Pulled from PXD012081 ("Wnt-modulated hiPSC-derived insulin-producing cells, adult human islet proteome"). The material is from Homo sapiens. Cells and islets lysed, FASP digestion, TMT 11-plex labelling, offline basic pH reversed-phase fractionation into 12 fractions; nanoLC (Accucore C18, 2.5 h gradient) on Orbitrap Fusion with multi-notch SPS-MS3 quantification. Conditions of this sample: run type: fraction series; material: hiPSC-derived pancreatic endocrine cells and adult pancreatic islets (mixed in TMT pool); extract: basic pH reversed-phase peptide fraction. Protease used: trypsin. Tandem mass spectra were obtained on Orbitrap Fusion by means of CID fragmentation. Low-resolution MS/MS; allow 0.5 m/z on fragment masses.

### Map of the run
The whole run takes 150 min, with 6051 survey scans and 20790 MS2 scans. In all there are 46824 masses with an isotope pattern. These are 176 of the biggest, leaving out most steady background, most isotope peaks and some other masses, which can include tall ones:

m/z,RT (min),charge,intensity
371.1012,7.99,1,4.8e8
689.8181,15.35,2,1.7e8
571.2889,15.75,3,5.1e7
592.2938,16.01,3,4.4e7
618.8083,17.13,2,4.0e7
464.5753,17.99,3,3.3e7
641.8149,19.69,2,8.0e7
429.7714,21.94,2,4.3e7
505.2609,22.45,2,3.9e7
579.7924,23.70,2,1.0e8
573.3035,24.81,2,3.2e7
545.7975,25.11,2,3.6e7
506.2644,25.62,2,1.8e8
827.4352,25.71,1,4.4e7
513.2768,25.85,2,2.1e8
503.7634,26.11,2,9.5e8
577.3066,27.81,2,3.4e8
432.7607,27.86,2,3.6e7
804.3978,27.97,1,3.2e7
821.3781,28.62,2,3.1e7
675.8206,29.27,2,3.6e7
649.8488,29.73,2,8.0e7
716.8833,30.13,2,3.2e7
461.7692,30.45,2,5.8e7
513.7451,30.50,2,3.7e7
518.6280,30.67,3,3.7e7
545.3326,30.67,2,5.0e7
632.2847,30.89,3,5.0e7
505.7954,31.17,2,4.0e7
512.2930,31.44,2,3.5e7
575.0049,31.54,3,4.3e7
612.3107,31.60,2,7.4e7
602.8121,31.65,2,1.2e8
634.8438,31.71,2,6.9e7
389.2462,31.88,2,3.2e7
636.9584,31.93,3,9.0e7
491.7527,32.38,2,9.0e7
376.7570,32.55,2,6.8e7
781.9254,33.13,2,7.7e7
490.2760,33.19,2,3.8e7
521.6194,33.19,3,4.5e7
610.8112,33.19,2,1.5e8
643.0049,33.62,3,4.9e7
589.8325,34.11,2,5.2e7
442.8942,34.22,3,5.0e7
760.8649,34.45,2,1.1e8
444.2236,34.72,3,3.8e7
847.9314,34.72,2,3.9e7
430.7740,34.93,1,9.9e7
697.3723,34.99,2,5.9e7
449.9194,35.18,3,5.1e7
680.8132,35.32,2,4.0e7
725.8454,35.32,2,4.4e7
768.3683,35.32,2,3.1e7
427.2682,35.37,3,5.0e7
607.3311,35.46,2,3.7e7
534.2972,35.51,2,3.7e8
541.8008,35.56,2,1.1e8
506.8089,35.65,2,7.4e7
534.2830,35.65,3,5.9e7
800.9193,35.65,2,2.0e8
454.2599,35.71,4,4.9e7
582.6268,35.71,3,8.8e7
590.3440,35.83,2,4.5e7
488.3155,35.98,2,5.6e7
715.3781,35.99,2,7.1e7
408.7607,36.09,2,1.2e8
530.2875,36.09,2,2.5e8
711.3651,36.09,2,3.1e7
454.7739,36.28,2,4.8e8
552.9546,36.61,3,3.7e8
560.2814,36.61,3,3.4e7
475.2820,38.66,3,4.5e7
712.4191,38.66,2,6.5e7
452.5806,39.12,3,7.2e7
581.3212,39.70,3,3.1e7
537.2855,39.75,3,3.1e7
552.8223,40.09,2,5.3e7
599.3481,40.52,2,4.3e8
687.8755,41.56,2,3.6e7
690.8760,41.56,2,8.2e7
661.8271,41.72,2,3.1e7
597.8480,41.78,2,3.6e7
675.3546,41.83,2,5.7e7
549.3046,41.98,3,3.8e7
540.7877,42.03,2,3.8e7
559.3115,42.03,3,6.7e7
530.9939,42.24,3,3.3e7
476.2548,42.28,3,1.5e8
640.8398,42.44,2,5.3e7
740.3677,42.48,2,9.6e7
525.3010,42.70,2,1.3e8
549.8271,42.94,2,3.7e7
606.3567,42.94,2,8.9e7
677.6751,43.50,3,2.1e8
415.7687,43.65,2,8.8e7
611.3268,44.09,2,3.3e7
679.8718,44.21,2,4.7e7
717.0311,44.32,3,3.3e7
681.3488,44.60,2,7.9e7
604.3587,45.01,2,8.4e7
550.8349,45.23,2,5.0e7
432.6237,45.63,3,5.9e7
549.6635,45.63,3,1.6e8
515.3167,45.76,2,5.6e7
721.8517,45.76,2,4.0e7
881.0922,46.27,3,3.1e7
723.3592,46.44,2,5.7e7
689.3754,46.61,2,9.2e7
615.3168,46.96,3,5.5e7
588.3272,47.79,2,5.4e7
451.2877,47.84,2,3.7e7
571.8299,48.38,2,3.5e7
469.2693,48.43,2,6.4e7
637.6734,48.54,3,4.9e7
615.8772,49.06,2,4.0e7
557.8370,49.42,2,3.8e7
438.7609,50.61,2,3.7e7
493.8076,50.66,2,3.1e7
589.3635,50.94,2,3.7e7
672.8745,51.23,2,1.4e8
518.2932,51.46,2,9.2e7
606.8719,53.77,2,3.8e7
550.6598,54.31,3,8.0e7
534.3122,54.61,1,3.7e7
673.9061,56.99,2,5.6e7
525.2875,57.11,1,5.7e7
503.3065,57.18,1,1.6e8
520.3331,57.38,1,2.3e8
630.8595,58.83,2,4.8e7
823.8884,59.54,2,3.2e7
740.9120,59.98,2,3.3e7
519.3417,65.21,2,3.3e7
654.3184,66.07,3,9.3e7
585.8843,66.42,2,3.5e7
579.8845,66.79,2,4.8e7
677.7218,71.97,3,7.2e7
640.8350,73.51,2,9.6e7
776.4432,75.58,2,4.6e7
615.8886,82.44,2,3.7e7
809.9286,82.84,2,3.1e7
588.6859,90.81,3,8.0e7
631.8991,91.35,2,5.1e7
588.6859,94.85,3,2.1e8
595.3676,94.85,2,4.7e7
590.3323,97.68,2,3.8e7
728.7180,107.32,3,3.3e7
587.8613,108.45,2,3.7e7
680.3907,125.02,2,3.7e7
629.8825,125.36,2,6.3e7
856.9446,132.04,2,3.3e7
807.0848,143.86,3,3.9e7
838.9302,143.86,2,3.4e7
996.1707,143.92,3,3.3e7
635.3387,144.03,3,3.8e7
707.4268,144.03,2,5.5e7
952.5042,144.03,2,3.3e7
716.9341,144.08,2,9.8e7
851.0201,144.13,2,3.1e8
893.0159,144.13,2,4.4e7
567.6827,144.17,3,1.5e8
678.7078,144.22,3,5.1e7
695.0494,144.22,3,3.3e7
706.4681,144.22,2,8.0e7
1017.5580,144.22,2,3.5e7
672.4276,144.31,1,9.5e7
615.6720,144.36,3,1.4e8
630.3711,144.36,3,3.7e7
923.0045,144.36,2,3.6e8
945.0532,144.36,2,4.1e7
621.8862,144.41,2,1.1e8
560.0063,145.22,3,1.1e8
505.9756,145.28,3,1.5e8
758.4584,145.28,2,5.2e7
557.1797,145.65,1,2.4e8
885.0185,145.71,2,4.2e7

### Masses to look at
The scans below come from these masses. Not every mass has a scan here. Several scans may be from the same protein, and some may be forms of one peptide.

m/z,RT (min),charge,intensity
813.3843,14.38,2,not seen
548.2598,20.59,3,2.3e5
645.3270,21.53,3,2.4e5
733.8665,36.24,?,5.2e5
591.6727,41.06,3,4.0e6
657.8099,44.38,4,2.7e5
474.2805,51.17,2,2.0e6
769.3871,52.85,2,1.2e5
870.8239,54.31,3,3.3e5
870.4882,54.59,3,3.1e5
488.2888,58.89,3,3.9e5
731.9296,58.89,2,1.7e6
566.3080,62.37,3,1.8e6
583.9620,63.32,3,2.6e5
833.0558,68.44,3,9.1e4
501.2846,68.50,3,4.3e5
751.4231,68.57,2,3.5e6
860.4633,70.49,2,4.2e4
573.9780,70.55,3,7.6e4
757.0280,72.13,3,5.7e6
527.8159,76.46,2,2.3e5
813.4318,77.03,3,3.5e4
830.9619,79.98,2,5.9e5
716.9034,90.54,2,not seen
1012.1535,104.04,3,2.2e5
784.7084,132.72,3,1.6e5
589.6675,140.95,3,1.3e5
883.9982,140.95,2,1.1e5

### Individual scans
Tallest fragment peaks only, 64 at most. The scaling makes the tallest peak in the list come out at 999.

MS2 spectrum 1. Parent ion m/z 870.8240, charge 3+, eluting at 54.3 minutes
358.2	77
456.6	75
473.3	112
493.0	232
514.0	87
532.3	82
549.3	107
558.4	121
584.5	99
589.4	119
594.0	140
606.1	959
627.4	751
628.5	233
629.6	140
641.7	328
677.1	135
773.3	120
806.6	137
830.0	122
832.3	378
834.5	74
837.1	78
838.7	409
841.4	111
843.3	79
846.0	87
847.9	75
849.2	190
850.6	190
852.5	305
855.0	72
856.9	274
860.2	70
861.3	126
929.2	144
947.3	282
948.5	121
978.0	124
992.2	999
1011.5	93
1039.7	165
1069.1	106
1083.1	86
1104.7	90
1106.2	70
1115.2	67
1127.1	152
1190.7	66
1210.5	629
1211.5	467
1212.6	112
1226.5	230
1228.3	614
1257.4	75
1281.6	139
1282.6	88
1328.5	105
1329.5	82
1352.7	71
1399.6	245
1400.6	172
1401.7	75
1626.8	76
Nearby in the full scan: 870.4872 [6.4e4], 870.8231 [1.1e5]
Peaks accounted for: 992.2 = b17++ | 606.1 = y7++ | 627.4 = y4 | 1210.5 = y7 | 1211.5 = y7 isotope | 832.3 = y13++ | 641.7 = y8++ or y16+++ | 947.3 = b8 | 1399.6 = b14 | 628.5 = y4 isotope | 493.0 = y5++ or y11-H2O+++ | 1400.6 = b14 isotope | 1039.7 = y18++ | 1127.1 = y20++ | 929.2 = b8-H2O | 594.0 = b11++ | 1281.6 = y8 | 558.4 = b10++ | 948.5 = b8 isotope | 773.3 = b6 | 589.4 = b4 | 473.3 = y2 | 1069.1 = b19++ | 1328.5 = b13 | 1011.5 = y17++ | 1282.6 = y8 isotope | 1083.1 = y19++ | 1329.5 = b13 isotope | 532.3 = b3 | 843.3 = b7-NH3 | 1257.4 = b12 | 1352.7 = y9 | 860.2 = b7 | 1115.2 = b10
Peptide: (tmt)-QSSGPSSSPAAAAAPEK(tmt)PGPK(tmt) selected as M+1 (almost certain)

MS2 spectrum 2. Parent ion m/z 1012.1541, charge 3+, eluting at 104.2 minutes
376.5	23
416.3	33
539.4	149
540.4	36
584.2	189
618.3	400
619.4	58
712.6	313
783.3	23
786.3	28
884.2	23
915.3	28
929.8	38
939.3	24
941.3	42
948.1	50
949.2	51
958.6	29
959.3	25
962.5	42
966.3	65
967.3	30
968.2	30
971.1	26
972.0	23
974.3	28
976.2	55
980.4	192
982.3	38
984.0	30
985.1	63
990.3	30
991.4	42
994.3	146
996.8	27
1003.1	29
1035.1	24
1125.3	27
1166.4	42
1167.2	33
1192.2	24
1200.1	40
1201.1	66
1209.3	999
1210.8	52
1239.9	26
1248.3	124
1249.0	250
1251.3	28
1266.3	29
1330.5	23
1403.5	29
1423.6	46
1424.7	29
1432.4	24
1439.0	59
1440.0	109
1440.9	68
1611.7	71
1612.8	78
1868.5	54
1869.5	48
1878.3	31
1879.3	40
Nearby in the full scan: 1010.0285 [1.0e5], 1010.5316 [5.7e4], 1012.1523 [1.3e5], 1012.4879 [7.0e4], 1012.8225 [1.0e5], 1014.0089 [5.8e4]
Peaks accounted for: 1209.3 = y18++ | 618.3 = b4 | 712.6 = y10++ | 1249.0 = b20++ | 584.2 = y7++ | 539.4 = y2 | 1612.8 = b12 isotope | 1611.7 = b12 | 619.4 = b4 isotope | 1423.6 = y10 | 540.4 = y2 isotope | 416.3 = b2 | 1424.7 = y10 isotope | 786.3 = b6 | 1125.3 = y16++ | 783.3 = y4
Peptide: (tmt)-GESDPAYQQYQDAAN(deam)NLREDYK(tmt) (more likely than not); else (tmt)-GESDPAYQQYQDAANN(deam)LREDYK(tmt) (less likely)
The fragments leave the site open.

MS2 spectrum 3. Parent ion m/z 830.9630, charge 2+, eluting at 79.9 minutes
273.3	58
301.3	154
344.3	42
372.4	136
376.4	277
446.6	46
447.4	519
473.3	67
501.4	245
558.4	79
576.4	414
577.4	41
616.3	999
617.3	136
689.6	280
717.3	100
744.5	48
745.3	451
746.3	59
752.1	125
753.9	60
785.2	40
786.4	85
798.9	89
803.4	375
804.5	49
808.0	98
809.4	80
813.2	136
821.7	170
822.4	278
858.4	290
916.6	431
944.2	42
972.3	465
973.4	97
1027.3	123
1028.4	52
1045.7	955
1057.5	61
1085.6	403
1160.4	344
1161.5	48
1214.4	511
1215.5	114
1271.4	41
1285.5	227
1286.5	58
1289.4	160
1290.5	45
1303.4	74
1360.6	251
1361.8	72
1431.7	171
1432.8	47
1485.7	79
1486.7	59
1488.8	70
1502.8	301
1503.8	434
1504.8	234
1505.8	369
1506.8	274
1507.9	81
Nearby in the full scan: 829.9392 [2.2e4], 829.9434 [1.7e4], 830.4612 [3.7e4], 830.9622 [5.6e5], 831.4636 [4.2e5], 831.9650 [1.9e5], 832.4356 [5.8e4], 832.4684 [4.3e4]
Peaks accounted for: 616.3 = b4 | 1045.7 = y7 | 447.4 = y2 | 1214.4 = b9 | 972.3 = b7 | 745.3 = b5 | 916.6 = y6 | 576.4 = y3 | 1085.6 = b8 | 803.4 = y5 | 1160.4 = y8 | 858.4 = b6 | 689.6 = y4 | 376.4 = y1 | 1360.6 = y10 | 501.4 = b3 | 1285.5 = b10 | 821.7 = parent-H2O++ | 1289.4 = y9 | 301.3 = b1 | 372.4 = b2 | 617.3 = b4 isotope | 1215.5 = b9 isotope | 717.3 = a5 | 973.4 = b7 isotope | 786.4 = y5-NH3 | 558.4 = y3-H2O | 1361.8 = y10 isotope | 473.3 = a3 | 1057.5 = a8 | 746.3 = b5 isotope | 273.3 = a1 | 1286.5 = b10 isotope | 804.5 = y5 isotope | 1161.5 = y8 isotope | 1290.5 = y9 isotope | 344.3 = a2 | 577.4 = y3 isotope
Peptide: (tmt)-AAEDELNIEAK(tmt) (almost certain)

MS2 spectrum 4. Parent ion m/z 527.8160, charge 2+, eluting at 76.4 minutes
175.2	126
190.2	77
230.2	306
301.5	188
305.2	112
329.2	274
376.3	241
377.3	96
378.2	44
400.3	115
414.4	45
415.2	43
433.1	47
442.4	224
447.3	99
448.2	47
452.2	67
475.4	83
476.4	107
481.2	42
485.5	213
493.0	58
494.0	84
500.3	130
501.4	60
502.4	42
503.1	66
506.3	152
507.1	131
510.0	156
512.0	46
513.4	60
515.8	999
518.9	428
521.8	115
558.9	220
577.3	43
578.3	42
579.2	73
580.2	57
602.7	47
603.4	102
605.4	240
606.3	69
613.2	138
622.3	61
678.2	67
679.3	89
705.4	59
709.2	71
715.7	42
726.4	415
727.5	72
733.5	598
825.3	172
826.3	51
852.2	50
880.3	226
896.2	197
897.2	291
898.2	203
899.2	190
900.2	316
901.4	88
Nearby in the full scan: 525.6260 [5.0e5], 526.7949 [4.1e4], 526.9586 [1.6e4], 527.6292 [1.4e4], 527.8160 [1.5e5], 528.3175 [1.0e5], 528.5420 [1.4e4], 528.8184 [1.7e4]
Peaks accounted for: 518.9 = parent-H2O++ | 726.4 = y6 | 329.2 = b1 | 880.3 = b6 | 442.4 = b2 | 613.2 = y5 | 175.2 = y1 | 476.4 = y4 | 579.2 = b3 | 727.5 = y6 isotope | 709.2 = y6-NH3 | 414.4 = a2
Peptide: (tmt)-VLHVDSR (highly likely)

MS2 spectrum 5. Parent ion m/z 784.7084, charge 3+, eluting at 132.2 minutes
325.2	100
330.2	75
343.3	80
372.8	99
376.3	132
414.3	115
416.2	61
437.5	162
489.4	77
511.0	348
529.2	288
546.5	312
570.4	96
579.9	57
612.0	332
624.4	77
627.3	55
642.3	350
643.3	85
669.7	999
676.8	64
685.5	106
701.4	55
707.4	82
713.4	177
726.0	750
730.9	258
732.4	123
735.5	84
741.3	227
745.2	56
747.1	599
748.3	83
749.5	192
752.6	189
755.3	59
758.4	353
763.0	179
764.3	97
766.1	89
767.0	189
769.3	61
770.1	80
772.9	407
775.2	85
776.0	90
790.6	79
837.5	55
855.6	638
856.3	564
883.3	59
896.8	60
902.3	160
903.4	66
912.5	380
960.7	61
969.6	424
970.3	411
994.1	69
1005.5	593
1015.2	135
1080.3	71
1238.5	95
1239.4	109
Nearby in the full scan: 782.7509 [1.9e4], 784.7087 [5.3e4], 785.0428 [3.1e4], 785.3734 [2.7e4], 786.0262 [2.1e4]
Peaks accounted for: 669.7 = y9++ | 726.0 = y10++ | 855.6 = y12++ | 747.1 = y17+++ | 1005.5 = y15++ | 969.6 = y14++ | 912.5 = y13++ | 642.3 = b6 | 511.0 = y6++ or b5-H2O | 612.0 = y8++ | 546.5 = y7++ | 529.2 = b5 | 713.4 = y16+++ | 902.3 = b8 | 376.3 = y1 | 414.3 = b4 | 325.2 = b3-H2O | 372.8 = y4++ | 643.3 = b6 isotope | 343.3 = b3 | 790.6 = y11++ | 624.4 = b6-H2O | 903.4 = b8 isotope | 755.3 = b7-H2O | 745.2 = a7
Peptide: (ac)-ATQADLMELDMAM(ox)EPDRK(tmt) (highly likely)

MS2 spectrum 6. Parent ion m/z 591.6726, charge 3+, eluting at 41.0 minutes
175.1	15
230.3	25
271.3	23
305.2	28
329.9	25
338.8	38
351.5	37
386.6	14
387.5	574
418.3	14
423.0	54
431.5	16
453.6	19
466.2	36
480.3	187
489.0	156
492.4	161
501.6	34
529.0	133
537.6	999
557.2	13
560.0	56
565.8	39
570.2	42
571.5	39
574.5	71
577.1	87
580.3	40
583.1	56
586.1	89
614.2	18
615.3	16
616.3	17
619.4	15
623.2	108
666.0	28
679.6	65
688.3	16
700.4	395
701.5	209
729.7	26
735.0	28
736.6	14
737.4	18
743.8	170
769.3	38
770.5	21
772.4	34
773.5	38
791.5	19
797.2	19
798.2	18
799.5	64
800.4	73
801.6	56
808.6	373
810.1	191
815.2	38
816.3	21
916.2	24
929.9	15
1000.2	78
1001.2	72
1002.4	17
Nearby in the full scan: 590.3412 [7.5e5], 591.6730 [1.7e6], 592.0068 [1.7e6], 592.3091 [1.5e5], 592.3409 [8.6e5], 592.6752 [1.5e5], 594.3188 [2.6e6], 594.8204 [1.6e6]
Peaks accounted for: 537.6 = b6++ | 387.5 = b3++ | 700.4 = y6 | 701.5 = y6 isotope | 743.8 = b10++ | 492.4 = y9-NH3++ | 529.0 = y4 | 623.2 = b8++ | 1000.2 = y9 | 565.8 = b7++ | 815.2 = y7 | 816.3 = y7 isotope
Peptide: (tmt)-AK(tmt)DANN(deam)GNLQLR (highly likely)

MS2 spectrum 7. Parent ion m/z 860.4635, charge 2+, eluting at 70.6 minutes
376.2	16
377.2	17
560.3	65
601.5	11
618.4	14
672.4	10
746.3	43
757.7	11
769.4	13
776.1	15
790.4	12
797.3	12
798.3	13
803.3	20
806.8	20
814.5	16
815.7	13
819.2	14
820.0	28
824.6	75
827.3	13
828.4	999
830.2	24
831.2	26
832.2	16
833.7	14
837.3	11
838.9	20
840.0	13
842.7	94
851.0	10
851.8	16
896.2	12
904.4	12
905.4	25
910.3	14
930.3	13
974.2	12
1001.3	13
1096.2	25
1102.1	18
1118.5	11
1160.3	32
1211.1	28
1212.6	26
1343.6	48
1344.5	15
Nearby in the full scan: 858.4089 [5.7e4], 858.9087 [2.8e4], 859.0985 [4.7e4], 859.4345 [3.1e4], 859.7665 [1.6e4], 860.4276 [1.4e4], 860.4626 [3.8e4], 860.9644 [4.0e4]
Peaks accounted for: 560.3 = y3 | 1343.6 = y11 | 746.3 = y5
Peptide: (tmt)-M(ox)PMNAALGEPSK(tmt) (almost certain)

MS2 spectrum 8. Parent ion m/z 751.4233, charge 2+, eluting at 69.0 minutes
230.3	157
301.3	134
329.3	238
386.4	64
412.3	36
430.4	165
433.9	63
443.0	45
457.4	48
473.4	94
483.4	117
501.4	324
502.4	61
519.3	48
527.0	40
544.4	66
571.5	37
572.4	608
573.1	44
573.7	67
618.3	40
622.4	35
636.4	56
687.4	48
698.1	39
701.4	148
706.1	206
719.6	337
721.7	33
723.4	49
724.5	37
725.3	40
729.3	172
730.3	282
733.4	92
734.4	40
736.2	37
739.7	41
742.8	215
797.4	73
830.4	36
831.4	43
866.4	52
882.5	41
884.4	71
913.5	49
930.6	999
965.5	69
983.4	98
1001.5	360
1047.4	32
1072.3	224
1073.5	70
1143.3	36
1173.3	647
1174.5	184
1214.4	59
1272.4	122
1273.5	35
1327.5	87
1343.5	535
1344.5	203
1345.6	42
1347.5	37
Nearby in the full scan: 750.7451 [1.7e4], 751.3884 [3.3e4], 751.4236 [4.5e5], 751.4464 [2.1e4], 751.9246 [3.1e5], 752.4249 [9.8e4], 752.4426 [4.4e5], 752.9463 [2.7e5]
Peaks accounted for: 930.6 = y8 | 1173.3 = y11 | 572.4 = b4 | 1001.5 = y9 | 501.4 = b3 or y9++ | 329.3 = b1 | 1072.3 = y10 | 1174.5 = y11 isotope | 430.4 = b2 | 301.3 = a1 | 483.4 = b3-H2O | 983.4 = b8 or y9-H2O | 473.4 = a3 | 1327.5 = b11 | 797.4 = b6 | 884.4 = b7 | 1073.5 = y10 isotope | 965.5 = b8-H2O | 544.4 = a4 | 866.4 = b7-H2O | 913.5 = y8-NH3 | 687.4 = y6-H2O | 519.3 = y4 | 618.3 = y5 | 412.3 = b2-H2O
Peptide: (tmt)-VTAAPQSVC(cam)ALR (almost certain)

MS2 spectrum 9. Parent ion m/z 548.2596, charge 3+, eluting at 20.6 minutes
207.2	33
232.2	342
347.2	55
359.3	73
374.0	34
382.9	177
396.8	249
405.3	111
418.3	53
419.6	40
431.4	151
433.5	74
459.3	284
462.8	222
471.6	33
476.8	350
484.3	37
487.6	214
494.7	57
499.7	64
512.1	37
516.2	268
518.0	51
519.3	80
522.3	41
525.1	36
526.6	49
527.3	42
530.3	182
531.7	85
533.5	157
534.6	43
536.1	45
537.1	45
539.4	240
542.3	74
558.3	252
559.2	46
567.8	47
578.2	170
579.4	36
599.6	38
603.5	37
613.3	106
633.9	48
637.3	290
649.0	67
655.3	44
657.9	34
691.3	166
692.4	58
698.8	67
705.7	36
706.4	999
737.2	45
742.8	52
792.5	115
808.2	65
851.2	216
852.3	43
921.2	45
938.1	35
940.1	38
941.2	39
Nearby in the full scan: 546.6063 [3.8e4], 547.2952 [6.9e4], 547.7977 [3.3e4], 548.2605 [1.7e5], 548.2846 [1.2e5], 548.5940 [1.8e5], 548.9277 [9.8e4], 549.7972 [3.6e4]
Peaks accounted for: 706.4 = b10++ | 476.8 = b6++ | 232.2 = y2 | 637.3 = b4-H2O | 459.3 = a2 | 558.3 = b3 | 396.8 = b5++ | 851.2 = y7 | 530.3 = a3 | 578.2 = y5 | 691.3 = y6 | 533.5 = b7++ | 792.5 = b5 | 613.3 = b8++ | 359.3 = b1 | 649.0 = b9++ | 692.4 = y6 isotope | 494.7 = y8++ | 347.2 = y3 | 418.3 = y4 | 559.2 = b3 isotope | 655.3 = b4 | 852.3 = y7 isotope
Peptide: (tmt)-EQAPHC(cam)IC(cam)AN(deam)GR (highly likely)

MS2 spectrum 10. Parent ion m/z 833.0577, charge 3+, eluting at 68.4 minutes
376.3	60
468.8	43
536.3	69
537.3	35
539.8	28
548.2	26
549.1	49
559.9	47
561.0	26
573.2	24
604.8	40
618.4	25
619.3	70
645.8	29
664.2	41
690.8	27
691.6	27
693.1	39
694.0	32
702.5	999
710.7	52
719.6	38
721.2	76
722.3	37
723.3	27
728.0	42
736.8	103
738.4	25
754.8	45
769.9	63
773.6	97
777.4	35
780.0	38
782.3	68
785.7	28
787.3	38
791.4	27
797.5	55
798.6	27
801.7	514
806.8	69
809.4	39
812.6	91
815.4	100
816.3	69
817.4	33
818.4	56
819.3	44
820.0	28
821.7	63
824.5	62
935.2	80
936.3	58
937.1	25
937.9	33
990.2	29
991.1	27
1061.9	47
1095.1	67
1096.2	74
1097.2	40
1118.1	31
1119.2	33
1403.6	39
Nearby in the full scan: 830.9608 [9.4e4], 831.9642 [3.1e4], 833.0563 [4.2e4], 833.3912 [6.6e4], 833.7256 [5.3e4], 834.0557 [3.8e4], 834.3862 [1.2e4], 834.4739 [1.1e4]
Peaks accounted for: 773.6 = b11-NH3++ | 935.2 = y6 | 721.2 = y4 | 536.3 = y2 | 376.3 = y1 | 936.3 = y6 isotope | 664.2 = y3 | 604.8 = y8++ | 722.3 = y4 isotope | 573.2 = b3
Peptide: (tmt)-DIDEC(cam)QQGNLC(cam)VN(deam)GQC(cam)K(tmt) (more likely than not); else (tmt)-DIDEC(cam)QQGN(deam)LC(cam)VNGQC(cam)K(tmt) (less likely)
The fragments leave the site open.

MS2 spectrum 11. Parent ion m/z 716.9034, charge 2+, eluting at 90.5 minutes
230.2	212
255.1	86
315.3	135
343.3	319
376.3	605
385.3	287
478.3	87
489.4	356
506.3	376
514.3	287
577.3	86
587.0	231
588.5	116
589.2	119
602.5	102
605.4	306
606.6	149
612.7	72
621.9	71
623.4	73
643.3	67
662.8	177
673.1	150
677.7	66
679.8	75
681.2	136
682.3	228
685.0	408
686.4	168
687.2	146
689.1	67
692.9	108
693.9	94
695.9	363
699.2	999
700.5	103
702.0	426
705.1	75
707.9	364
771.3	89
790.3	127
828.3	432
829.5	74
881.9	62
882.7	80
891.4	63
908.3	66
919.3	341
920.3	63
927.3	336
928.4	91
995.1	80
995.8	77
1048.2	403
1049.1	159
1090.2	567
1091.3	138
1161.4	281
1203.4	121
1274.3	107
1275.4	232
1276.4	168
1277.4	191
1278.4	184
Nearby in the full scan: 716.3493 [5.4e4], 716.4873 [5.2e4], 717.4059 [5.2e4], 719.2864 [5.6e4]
Peaks accounted for: 1090.2 = y10 | 828.3 = y8 | 506.3 = b2 | 707.9 = parent-H2O++ | 919.3 = b7 | 927.3 = y9 | 343.3 = b1 | 605.4 = b3 | 385.3 = y3 | 514.3 = y4 | 606.6 = b3 isotope | 1091.3 = y10 isotope | 315.3 = a1 | 790.3 = b6 | 928.4 = y9 isotope | 771.3 = y7 | 478.3 = a2 | 255.1 = y2-NH3 | 577.3 = a3 | 829.5 = y8 isotope | 643.3 = y5 | 891.4 = a7 | 920.3 = b7 isotope
Peptide: (tmt)-LYVGGAEELPR (almost certain)

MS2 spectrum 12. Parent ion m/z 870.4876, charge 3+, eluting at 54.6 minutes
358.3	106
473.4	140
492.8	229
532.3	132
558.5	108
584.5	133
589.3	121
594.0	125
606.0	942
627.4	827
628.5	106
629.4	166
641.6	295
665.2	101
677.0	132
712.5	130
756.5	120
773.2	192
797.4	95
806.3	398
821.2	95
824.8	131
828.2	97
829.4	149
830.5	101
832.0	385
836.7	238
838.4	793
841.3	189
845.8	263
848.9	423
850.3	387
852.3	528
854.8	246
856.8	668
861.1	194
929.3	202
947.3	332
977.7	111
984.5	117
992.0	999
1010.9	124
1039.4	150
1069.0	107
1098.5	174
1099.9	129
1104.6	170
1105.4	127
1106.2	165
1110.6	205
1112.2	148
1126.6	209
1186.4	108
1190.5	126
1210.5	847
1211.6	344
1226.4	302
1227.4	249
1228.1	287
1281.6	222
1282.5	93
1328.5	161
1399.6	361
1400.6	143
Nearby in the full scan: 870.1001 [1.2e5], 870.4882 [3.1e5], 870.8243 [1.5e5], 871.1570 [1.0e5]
Peaks accounted for: 992.0 = b17++ | 606.0 = y7++ | 1210.5 = y7 | 627.4 = y4 | 832.0 = y13++ | 1399.6 = b14 | 1211.6 = y7 isotope | 947.3 = b8 | 1281.6 = y8 | 1126.6 = y20++ | 929.3 = b8-H2O | 773.2 = b6 | 629.4 = b12++ | 1328.5 = b13 | 1039.4 = y18++ | 1400.6 = b14 isotope | 473.4 = y2 | 677.0 = y9++ | 532.3 = b3 | 712.5 = y10++ | 594.0 = b11++ | 1010.9 = y17++ | 589.3 = b4 | 984.5 = y5 | 558.5 = b10++ | 1186.4 = b11 | 1069.0 = b19++ | 628.5 = y4 isotope | 358.3 = b1 or y1-H2O | 665.2 = b13++ | 1282.5 = y8 isotope
Peptide: (tmt)-QSSGPSSSPAAAAAPEK(tmt)PGPK(tmt) (almost certain)

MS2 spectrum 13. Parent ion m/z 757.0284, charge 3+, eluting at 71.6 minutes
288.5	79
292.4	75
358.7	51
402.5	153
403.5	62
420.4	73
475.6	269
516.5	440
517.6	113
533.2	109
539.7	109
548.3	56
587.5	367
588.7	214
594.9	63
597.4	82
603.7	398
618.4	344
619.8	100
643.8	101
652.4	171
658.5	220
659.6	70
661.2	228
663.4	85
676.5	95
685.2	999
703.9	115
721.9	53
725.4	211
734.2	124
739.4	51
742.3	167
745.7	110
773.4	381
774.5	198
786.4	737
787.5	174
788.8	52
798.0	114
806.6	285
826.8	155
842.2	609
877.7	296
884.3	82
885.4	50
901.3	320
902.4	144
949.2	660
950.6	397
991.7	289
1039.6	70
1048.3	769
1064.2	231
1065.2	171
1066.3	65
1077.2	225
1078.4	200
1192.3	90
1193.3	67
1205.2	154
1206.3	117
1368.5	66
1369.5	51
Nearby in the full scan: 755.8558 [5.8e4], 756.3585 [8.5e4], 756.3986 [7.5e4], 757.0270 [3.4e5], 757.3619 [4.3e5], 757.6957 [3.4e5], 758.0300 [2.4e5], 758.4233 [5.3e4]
Peaks accounted for: 685.2 = b10++ | 1048.3 = b17++ | 786.4 = b6 | 949.2 = b7 | 842.2 = b13++ | 516.5 = y4 | 603.7 = b9++ | 773.4 = y7 | 587.5 = y5 | 618.4 = b4 | 901.3 = y8 | 877.7 = b14++ | 991.7 = b16++ | 806.6 = b12++ | 661.2 = y11++ | 658.5 = y6 | 774.5 = y7 isotope | 787.5 = b6 isotope | 742.3 = y12++ | 826.8 = y14++ | 402.5 = y3 | 902.4 = y8 isotope | 517.6 = y4 isotope | 533.2 = y9++ | 884.3 = y15++ | 659.6 = y6 isotope | 1368.5 = b10 | 1369.5 = b10 isotope
Peptide: (tmt)-GESDPAYQQYQDAANNLR (almost certain)

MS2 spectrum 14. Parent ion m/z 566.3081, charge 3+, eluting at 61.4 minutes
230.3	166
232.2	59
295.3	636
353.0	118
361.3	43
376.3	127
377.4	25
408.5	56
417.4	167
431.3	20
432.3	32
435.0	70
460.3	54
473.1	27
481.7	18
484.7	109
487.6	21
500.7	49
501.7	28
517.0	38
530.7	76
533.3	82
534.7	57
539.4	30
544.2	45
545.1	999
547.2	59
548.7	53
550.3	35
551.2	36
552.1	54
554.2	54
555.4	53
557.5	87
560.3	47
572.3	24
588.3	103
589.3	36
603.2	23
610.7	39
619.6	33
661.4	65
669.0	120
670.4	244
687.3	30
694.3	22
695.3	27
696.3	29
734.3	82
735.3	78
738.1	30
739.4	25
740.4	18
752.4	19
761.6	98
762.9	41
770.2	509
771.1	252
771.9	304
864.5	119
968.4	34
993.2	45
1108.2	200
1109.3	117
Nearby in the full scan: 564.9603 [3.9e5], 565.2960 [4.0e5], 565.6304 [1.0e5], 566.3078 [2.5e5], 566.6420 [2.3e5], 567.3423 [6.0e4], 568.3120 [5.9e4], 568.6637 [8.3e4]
Peaks accounted for: 295.3 = y3++ | 417.4 = y5++ | 376.3 = y1 | 669.0 = y9++ | 864.5 = b5 | 353.0 = y4++ | 588.3 = b3 | 661.4 = b9++ | 460.3 = b2 | 361.3 = b1 | 687.3 = y4-NH3 | 377.4 = y1 isotope
Peptide: (tmt)-MVQFEEN(deam)GRK(tmt) (highly likely)

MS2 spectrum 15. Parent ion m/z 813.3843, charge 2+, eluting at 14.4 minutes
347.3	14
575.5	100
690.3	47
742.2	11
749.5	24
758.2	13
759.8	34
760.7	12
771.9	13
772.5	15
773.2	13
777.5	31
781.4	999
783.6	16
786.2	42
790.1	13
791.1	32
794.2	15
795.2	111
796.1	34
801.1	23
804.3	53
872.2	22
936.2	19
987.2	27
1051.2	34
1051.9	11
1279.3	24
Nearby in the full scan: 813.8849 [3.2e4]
Peaks accounted for: 575.5 = y5 | 690.3 = y6 | 1051.2 = b7 | 1279.3 = b9
Peptide: (tmt)-TM(ox)QNTN(deam)DVETAR (less likely); else (tmt)-TM(ox)QN(deam)TNDVETAR (less likely); else (tmt)-TM(ox)Q(deam)NTNDVETAR (less likely)
The fragments leave the site open.

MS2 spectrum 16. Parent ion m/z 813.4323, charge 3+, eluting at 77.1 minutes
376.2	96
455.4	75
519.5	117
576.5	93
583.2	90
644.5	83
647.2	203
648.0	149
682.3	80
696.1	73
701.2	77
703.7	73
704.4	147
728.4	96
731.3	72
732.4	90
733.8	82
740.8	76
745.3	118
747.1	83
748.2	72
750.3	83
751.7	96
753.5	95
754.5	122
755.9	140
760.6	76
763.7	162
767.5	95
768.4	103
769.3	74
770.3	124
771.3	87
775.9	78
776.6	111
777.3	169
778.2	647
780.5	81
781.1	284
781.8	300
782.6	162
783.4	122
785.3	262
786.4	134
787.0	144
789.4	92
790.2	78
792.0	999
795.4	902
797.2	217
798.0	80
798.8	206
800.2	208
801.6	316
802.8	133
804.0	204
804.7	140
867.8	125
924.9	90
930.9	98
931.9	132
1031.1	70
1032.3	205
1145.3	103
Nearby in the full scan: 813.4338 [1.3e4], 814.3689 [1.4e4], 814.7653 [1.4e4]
Peaks accounted for: 647.2 = b9++ | 704.4 = y6 | 754.5 = b11++ | 519.5 = b7++ | 576.5 = y5 | 644.5 = b4 | 455.4 = b6++
Peptide: (tmt)-Q(deam)TIAHQQQQLTNLQMAAQR (more likely than not); else (tmt)-QTIAHQ(deam)QQQLTNLQMAAQR (less likely)
The fragments leave the site open.

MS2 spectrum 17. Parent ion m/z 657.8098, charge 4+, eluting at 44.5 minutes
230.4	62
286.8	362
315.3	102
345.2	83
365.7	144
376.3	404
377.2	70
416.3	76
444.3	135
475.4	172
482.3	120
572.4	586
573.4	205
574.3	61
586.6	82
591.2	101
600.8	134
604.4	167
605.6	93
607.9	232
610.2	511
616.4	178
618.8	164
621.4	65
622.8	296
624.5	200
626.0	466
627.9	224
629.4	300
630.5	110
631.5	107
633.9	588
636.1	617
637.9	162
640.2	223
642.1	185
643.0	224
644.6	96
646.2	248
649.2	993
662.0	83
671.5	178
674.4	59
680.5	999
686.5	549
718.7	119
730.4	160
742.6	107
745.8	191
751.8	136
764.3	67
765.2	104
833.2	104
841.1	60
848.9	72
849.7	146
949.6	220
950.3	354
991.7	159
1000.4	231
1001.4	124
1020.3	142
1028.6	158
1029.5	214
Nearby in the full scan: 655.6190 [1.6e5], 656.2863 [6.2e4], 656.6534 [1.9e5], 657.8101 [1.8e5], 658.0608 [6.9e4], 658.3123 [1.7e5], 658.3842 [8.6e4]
Peaks accounted for: 633.9 = b15+++ | 572.4 = y3 | 686.5 = b17+++ | 610.2 = b14+++ | 376.3 = y1 | 286.8 = y3++ | 950.3 = b15++ | 629.4 = y4 | 1000.4 = b16++ | 573.4 = y3 isotope | 475.4 = y2 | 730.4 = y5 | 365.7 = y5++ | 630.5 = y4 isotope | 765.2 = b5 | 315.3 = y4++ | 764.3 = b11++
Peptide: (tmt)-FASDDEHDEHDENGATGPVK(tmt) (highly likely)

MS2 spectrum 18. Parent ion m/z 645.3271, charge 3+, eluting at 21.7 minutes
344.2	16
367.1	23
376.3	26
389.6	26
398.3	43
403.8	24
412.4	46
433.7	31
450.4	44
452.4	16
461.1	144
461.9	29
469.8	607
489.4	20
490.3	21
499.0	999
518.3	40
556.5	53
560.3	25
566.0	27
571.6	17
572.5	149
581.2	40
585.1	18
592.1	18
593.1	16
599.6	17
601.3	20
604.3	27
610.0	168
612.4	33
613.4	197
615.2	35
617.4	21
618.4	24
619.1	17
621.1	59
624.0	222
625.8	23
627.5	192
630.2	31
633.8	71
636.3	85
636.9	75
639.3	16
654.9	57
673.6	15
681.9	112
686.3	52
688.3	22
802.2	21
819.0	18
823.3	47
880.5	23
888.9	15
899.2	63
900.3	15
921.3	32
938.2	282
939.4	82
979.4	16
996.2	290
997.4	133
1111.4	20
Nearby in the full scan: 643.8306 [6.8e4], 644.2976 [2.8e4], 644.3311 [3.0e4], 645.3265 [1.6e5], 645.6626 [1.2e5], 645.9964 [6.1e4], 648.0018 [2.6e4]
Peaks accounted for: 499.0 = y9++ | 469.8 = b6++ | 996.2 = y9 | 938.2 = b6 | 624.0 = b9++ | 997.4 = y9 isotope | 681.9 = y12++ | 939.4 = b6 isotope | 899.2 = y8 | 686.3 = b4 | 823.3 = b5 | 450.4 = y8++ | 518.3 = b7++ | 921.3 = b6-NH3 | 560.3 = y5 | 880.5 = b14++ | 688.3 = y6 | 802.2 = y7 | 900.3 = y8 isotope
Peptide: (tmt)-VQDNHDPPNQSGLQR (almost certain)

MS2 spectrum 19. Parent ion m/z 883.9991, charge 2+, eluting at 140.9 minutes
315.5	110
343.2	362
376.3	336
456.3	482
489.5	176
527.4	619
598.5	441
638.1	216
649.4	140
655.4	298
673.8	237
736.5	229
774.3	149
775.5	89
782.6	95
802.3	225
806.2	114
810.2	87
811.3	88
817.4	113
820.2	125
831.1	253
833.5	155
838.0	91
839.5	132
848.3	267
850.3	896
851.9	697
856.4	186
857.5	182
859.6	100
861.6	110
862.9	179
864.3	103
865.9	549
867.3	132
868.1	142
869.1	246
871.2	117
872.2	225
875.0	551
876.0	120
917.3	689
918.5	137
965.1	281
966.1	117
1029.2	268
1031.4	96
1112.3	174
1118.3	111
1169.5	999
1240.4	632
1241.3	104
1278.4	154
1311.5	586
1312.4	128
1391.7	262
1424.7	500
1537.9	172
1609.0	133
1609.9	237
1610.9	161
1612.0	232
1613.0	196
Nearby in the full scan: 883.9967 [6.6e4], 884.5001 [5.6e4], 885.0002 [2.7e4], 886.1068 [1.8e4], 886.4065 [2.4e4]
Peaks accounted for: 1169.5 = y8 | 850.3 = y5 | 917.3 = b7 | 1240.4 = y9 | 527.4 = b3 | 1311.5 = y10 | 875.0 = parent-H2O++ | 1424.7 = y11 | 456.3 = b2 | 598.5 = b4 | 343.2 = b1 | 376.3 = y1 | 655.4 = b5 | 1391.7 = b11 | 736.5 = y4 | 802.3 = b6 | 489.5 = y2 | 1112.3 = y7 | 833.5 = y5-NH3 | 1278.4 = b10 | 649.4 = y3 | 1312.4 = y10 isotope | 1241.3 = y9 isotope | 1031.4 = b8
Peptide: (tmt)-LLAAGFDNSC(cam)IK(tmt) (almost certain)

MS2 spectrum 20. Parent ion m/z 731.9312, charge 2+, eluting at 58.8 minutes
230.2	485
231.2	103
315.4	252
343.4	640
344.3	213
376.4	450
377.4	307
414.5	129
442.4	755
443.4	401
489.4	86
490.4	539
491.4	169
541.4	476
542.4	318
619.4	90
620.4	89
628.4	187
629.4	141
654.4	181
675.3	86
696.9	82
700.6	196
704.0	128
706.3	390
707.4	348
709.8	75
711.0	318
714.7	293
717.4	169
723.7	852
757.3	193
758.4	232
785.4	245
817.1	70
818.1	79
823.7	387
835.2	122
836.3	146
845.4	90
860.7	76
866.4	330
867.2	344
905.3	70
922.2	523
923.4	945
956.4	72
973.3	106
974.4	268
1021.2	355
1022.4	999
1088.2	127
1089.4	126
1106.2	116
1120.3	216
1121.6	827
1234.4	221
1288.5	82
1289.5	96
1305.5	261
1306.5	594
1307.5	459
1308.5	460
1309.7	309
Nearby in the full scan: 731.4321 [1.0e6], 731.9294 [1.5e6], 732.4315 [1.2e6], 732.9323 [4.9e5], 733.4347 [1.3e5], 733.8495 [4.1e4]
Peaks accounted for: 442.4 = b2 | 343.4 = b1 | 490.4 = y2 | 922.2 = y6 | 541.4 = b3 | 376.4 = y1 | 706.3 = y4 | 315.4 = a1 | 757.3 = b5 | 628.4 = b4 | 491.4 = y2 isotope | 414.5 = a2 | 835.2 = y5 | 619.4 = y3 | 956.4 = b7-NH3 | 905.3 = y6-NH3
Peptide: (tmt)-LVVSESENK(tmt) (almost certain)

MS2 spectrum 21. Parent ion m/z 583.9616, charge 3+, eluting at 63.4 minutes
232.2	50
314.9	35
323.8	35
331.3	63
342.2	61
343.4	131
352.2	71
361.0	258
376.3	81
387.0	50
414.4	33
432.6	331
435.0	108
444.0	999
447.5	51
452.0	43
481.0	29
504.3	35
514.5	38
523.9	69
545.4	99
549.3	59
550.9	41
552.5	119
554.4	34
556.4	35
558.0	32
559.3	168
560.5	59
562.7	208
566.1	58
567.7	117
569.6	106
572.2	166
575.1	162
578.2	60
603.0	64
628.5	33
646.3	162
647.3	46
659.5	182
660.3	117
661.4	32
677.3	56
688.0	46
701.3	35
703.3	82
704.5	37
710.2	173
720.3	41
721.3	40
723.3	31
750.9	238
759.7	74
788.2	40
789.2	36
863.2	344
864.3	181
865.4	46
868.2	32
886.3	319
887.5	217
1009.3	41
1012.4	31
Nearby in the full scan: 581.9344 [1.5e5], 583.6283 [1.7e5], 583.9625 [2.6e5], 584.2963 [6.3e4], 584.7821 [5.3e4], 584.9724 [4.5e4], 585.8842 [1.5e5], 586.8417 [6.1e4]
Peaks accounted for: 444.0 = y8++ | 863.2 = b6 | 886.3 = y8 | 659.5 = b10++ | 864.3 = b6 isotope | 710.2 = y13++ or b11++ | 559.3 = b3 | 646.3 = b4 | 552.5 = y10++ | 545.4 = y5 or b8++ | 703.3 = b5 | 523.9 = y9++ | 560.5 = b3 isotope | 232.2 = y2 | 647.3 = b4 isotope
Peptide: (tmt)-TEVSGC(cam)PEDLTVGR selected as M+1 (almost certain)

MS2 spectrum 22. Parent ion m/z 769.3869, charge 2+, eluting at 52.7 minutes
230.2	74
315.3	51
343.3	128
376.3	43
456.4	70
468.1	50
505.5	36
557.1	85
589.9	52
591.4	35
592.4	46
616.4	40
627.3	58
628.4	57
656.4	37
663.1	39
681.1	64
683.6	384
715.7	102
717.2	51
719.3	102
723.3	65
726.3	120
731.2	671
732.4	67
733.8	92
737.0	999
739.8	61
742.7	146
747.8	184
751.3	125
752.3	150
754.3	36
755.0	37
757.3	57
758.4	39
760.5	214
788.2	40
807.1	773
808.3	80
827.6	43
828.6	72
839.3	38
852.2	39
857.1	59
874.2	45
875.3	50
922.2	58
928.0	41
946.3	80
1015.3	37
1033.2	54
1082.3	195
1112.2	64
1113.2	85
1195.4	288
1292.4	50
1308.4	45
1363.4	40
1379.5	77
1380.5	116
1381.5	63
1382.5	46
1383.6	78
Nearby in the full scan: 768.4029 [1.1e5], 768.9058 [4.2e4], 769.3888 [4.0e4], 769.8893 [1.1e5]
Peaks accounted for: 807.1 = y8 | 731.2 = b4 | 1195.4 = y11 | 760.5 = parent-H2O++ | 1082.3 = y10 | 343.3 = b1 | 946.3 = b7 | 456.4 = b2 | 922.2 = y9 | 1033.2 = b8 | 315.3 = a1 | 875.3 = b6 | 1292.4 = b10 | 616.4 = b3 | 788.2 = b5 | 1363.4 = b11 | 663.1 = y6 | 1015.3 = b8-H2O
Peptide: (tmt)-IIC(cam)DGSASMQAR (almost certain)

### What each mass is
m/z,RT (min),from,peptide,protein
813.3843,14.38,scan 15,(tmt)-TM(ox)QNTN(deam)DVETAR (only a guess),"CTNNB1, if the peptide is right"
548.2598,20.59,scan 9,(tmt)-EQAPHC(cam)IC(cam)AN(deam)GR,A2M
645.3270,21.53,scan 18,(tmt)-VQDNHDPPNQSGLQR,FREM2
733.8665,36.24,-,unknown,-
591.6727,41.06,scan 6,(tmt)-AK(tmt)DANN(deam)GNLQLR,SSB
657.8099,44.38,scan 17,(tmt)-FASDDEHDEHDENGATGPVK(tmt),SSB
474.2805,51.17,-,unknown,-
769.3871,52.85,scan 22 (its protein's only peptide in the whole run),(tmt)-IIC(cam)DGSASMQAR,IFRD1 (rests on one peptide)
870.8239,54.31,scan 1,(tmt)-QSSGPSSSPAAAAAPEK(tmt)PGPK(tmt) selected as M+1,CLIP2
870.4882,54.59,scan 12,(tmt)-QSSGPSSSPAAAAAPEK(tmt)PGPK(tmt),CLIP2
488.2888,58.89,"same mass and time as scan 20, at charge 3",(tmt)-LVVSESENK(tmt),FREM2
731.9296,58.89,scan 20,(tmt)-LVVSESENK(tmt),FREM2
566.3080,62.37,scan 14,(tmt)-MVQFEEN(deam)GRK(tmt),CCT3
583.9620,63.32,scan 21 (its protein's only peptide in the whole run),(tmt)-TEVSGC(cam)PEDLTVGR selected as M+1,NOL4L (rests on one peptide)
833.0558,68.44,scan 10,(tmt)-DIDEC(cam)QQGNLC(cam)VN(deam)GQC(cam)K(tmt) (site uncertain),LTBP1
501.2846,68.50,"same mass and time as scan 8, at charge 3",(tmt)-VTAAPQSVC(cam)ALR,A2M
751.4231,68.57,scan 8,(tmt)-VTAAPQSVC(cam)ALR,A2M
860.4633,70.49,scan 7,(tmt)-M(ox)PMNAALGEPSK(tmt),FREM2
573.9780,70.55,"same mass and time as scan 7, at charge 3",(tmt)-M(ox)PMNAALGEPSK(tmt),FREM2
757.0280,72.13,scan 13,(tmt)-GESDPAYQQYQDAANNLR,PDIA4
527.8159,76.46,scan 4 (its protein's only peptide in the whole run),(tmt)-VLHVDSR,CHM (rests on one peptide)
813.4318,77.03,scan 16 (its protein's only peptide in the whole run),(tmt)-Q(deam)TIAHQQQQLTNLQMAAQR (site uncertain),PUF60 (rests on one peptide)
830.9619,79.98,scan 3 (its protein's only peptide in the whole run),(tmt)-AAEDELNIEAK(tmt),SPG7 (rests on one peptide)
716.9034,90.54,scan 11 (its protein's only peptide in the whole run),(tmt)-LYVGGAEELPR,USP35 (rests on one peptide)
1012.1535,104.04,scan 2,(tmt)-GESDPAYQQYQDAAN(deam)NLREDYK(tmt) (site uncertain),PDIA4
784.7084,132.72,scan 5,(ac)-ATQADLMELDMAM(ox)EPDRK(tmt),CTNNB1
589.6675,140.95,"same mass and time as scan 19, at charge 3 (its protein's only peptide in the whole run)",(tmt)-LLAAGFDNSC(cam)IK(tmt),TAF5L (rests on one peptide)
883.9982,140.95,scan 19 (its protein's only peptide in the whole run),(tmt)-LLAAGFDNSC(cam)IK(tmt),TAF5L (rests on one peptide)

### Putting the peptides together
- Scans 2 and 13: 2 peptides of Protein disulfide-isomerase A4 (PDIA4, P13667). These scans cover residues 314-335 of its 645 residues.
- Scans 6 and 17: 2 peptides of Lupus La protein (SSB, P05455). These scans cover residues 286-297 and 364-383 of its 408 residues.
- Scans 7, 18 and 20: 3 peptides of FRAS1-related extracellular matrix protein 2 (FREM2, Q5SZK8). These scans cover residues 674-688, 1541-1549 and 2104-2115 of its 3169 residues.
- Scans 8 and 9: 2 peptides of Alpha-2-macroglobulin (A2M, P01023). These scans cover residues 587-598 and 842-853 of its 1474 residues.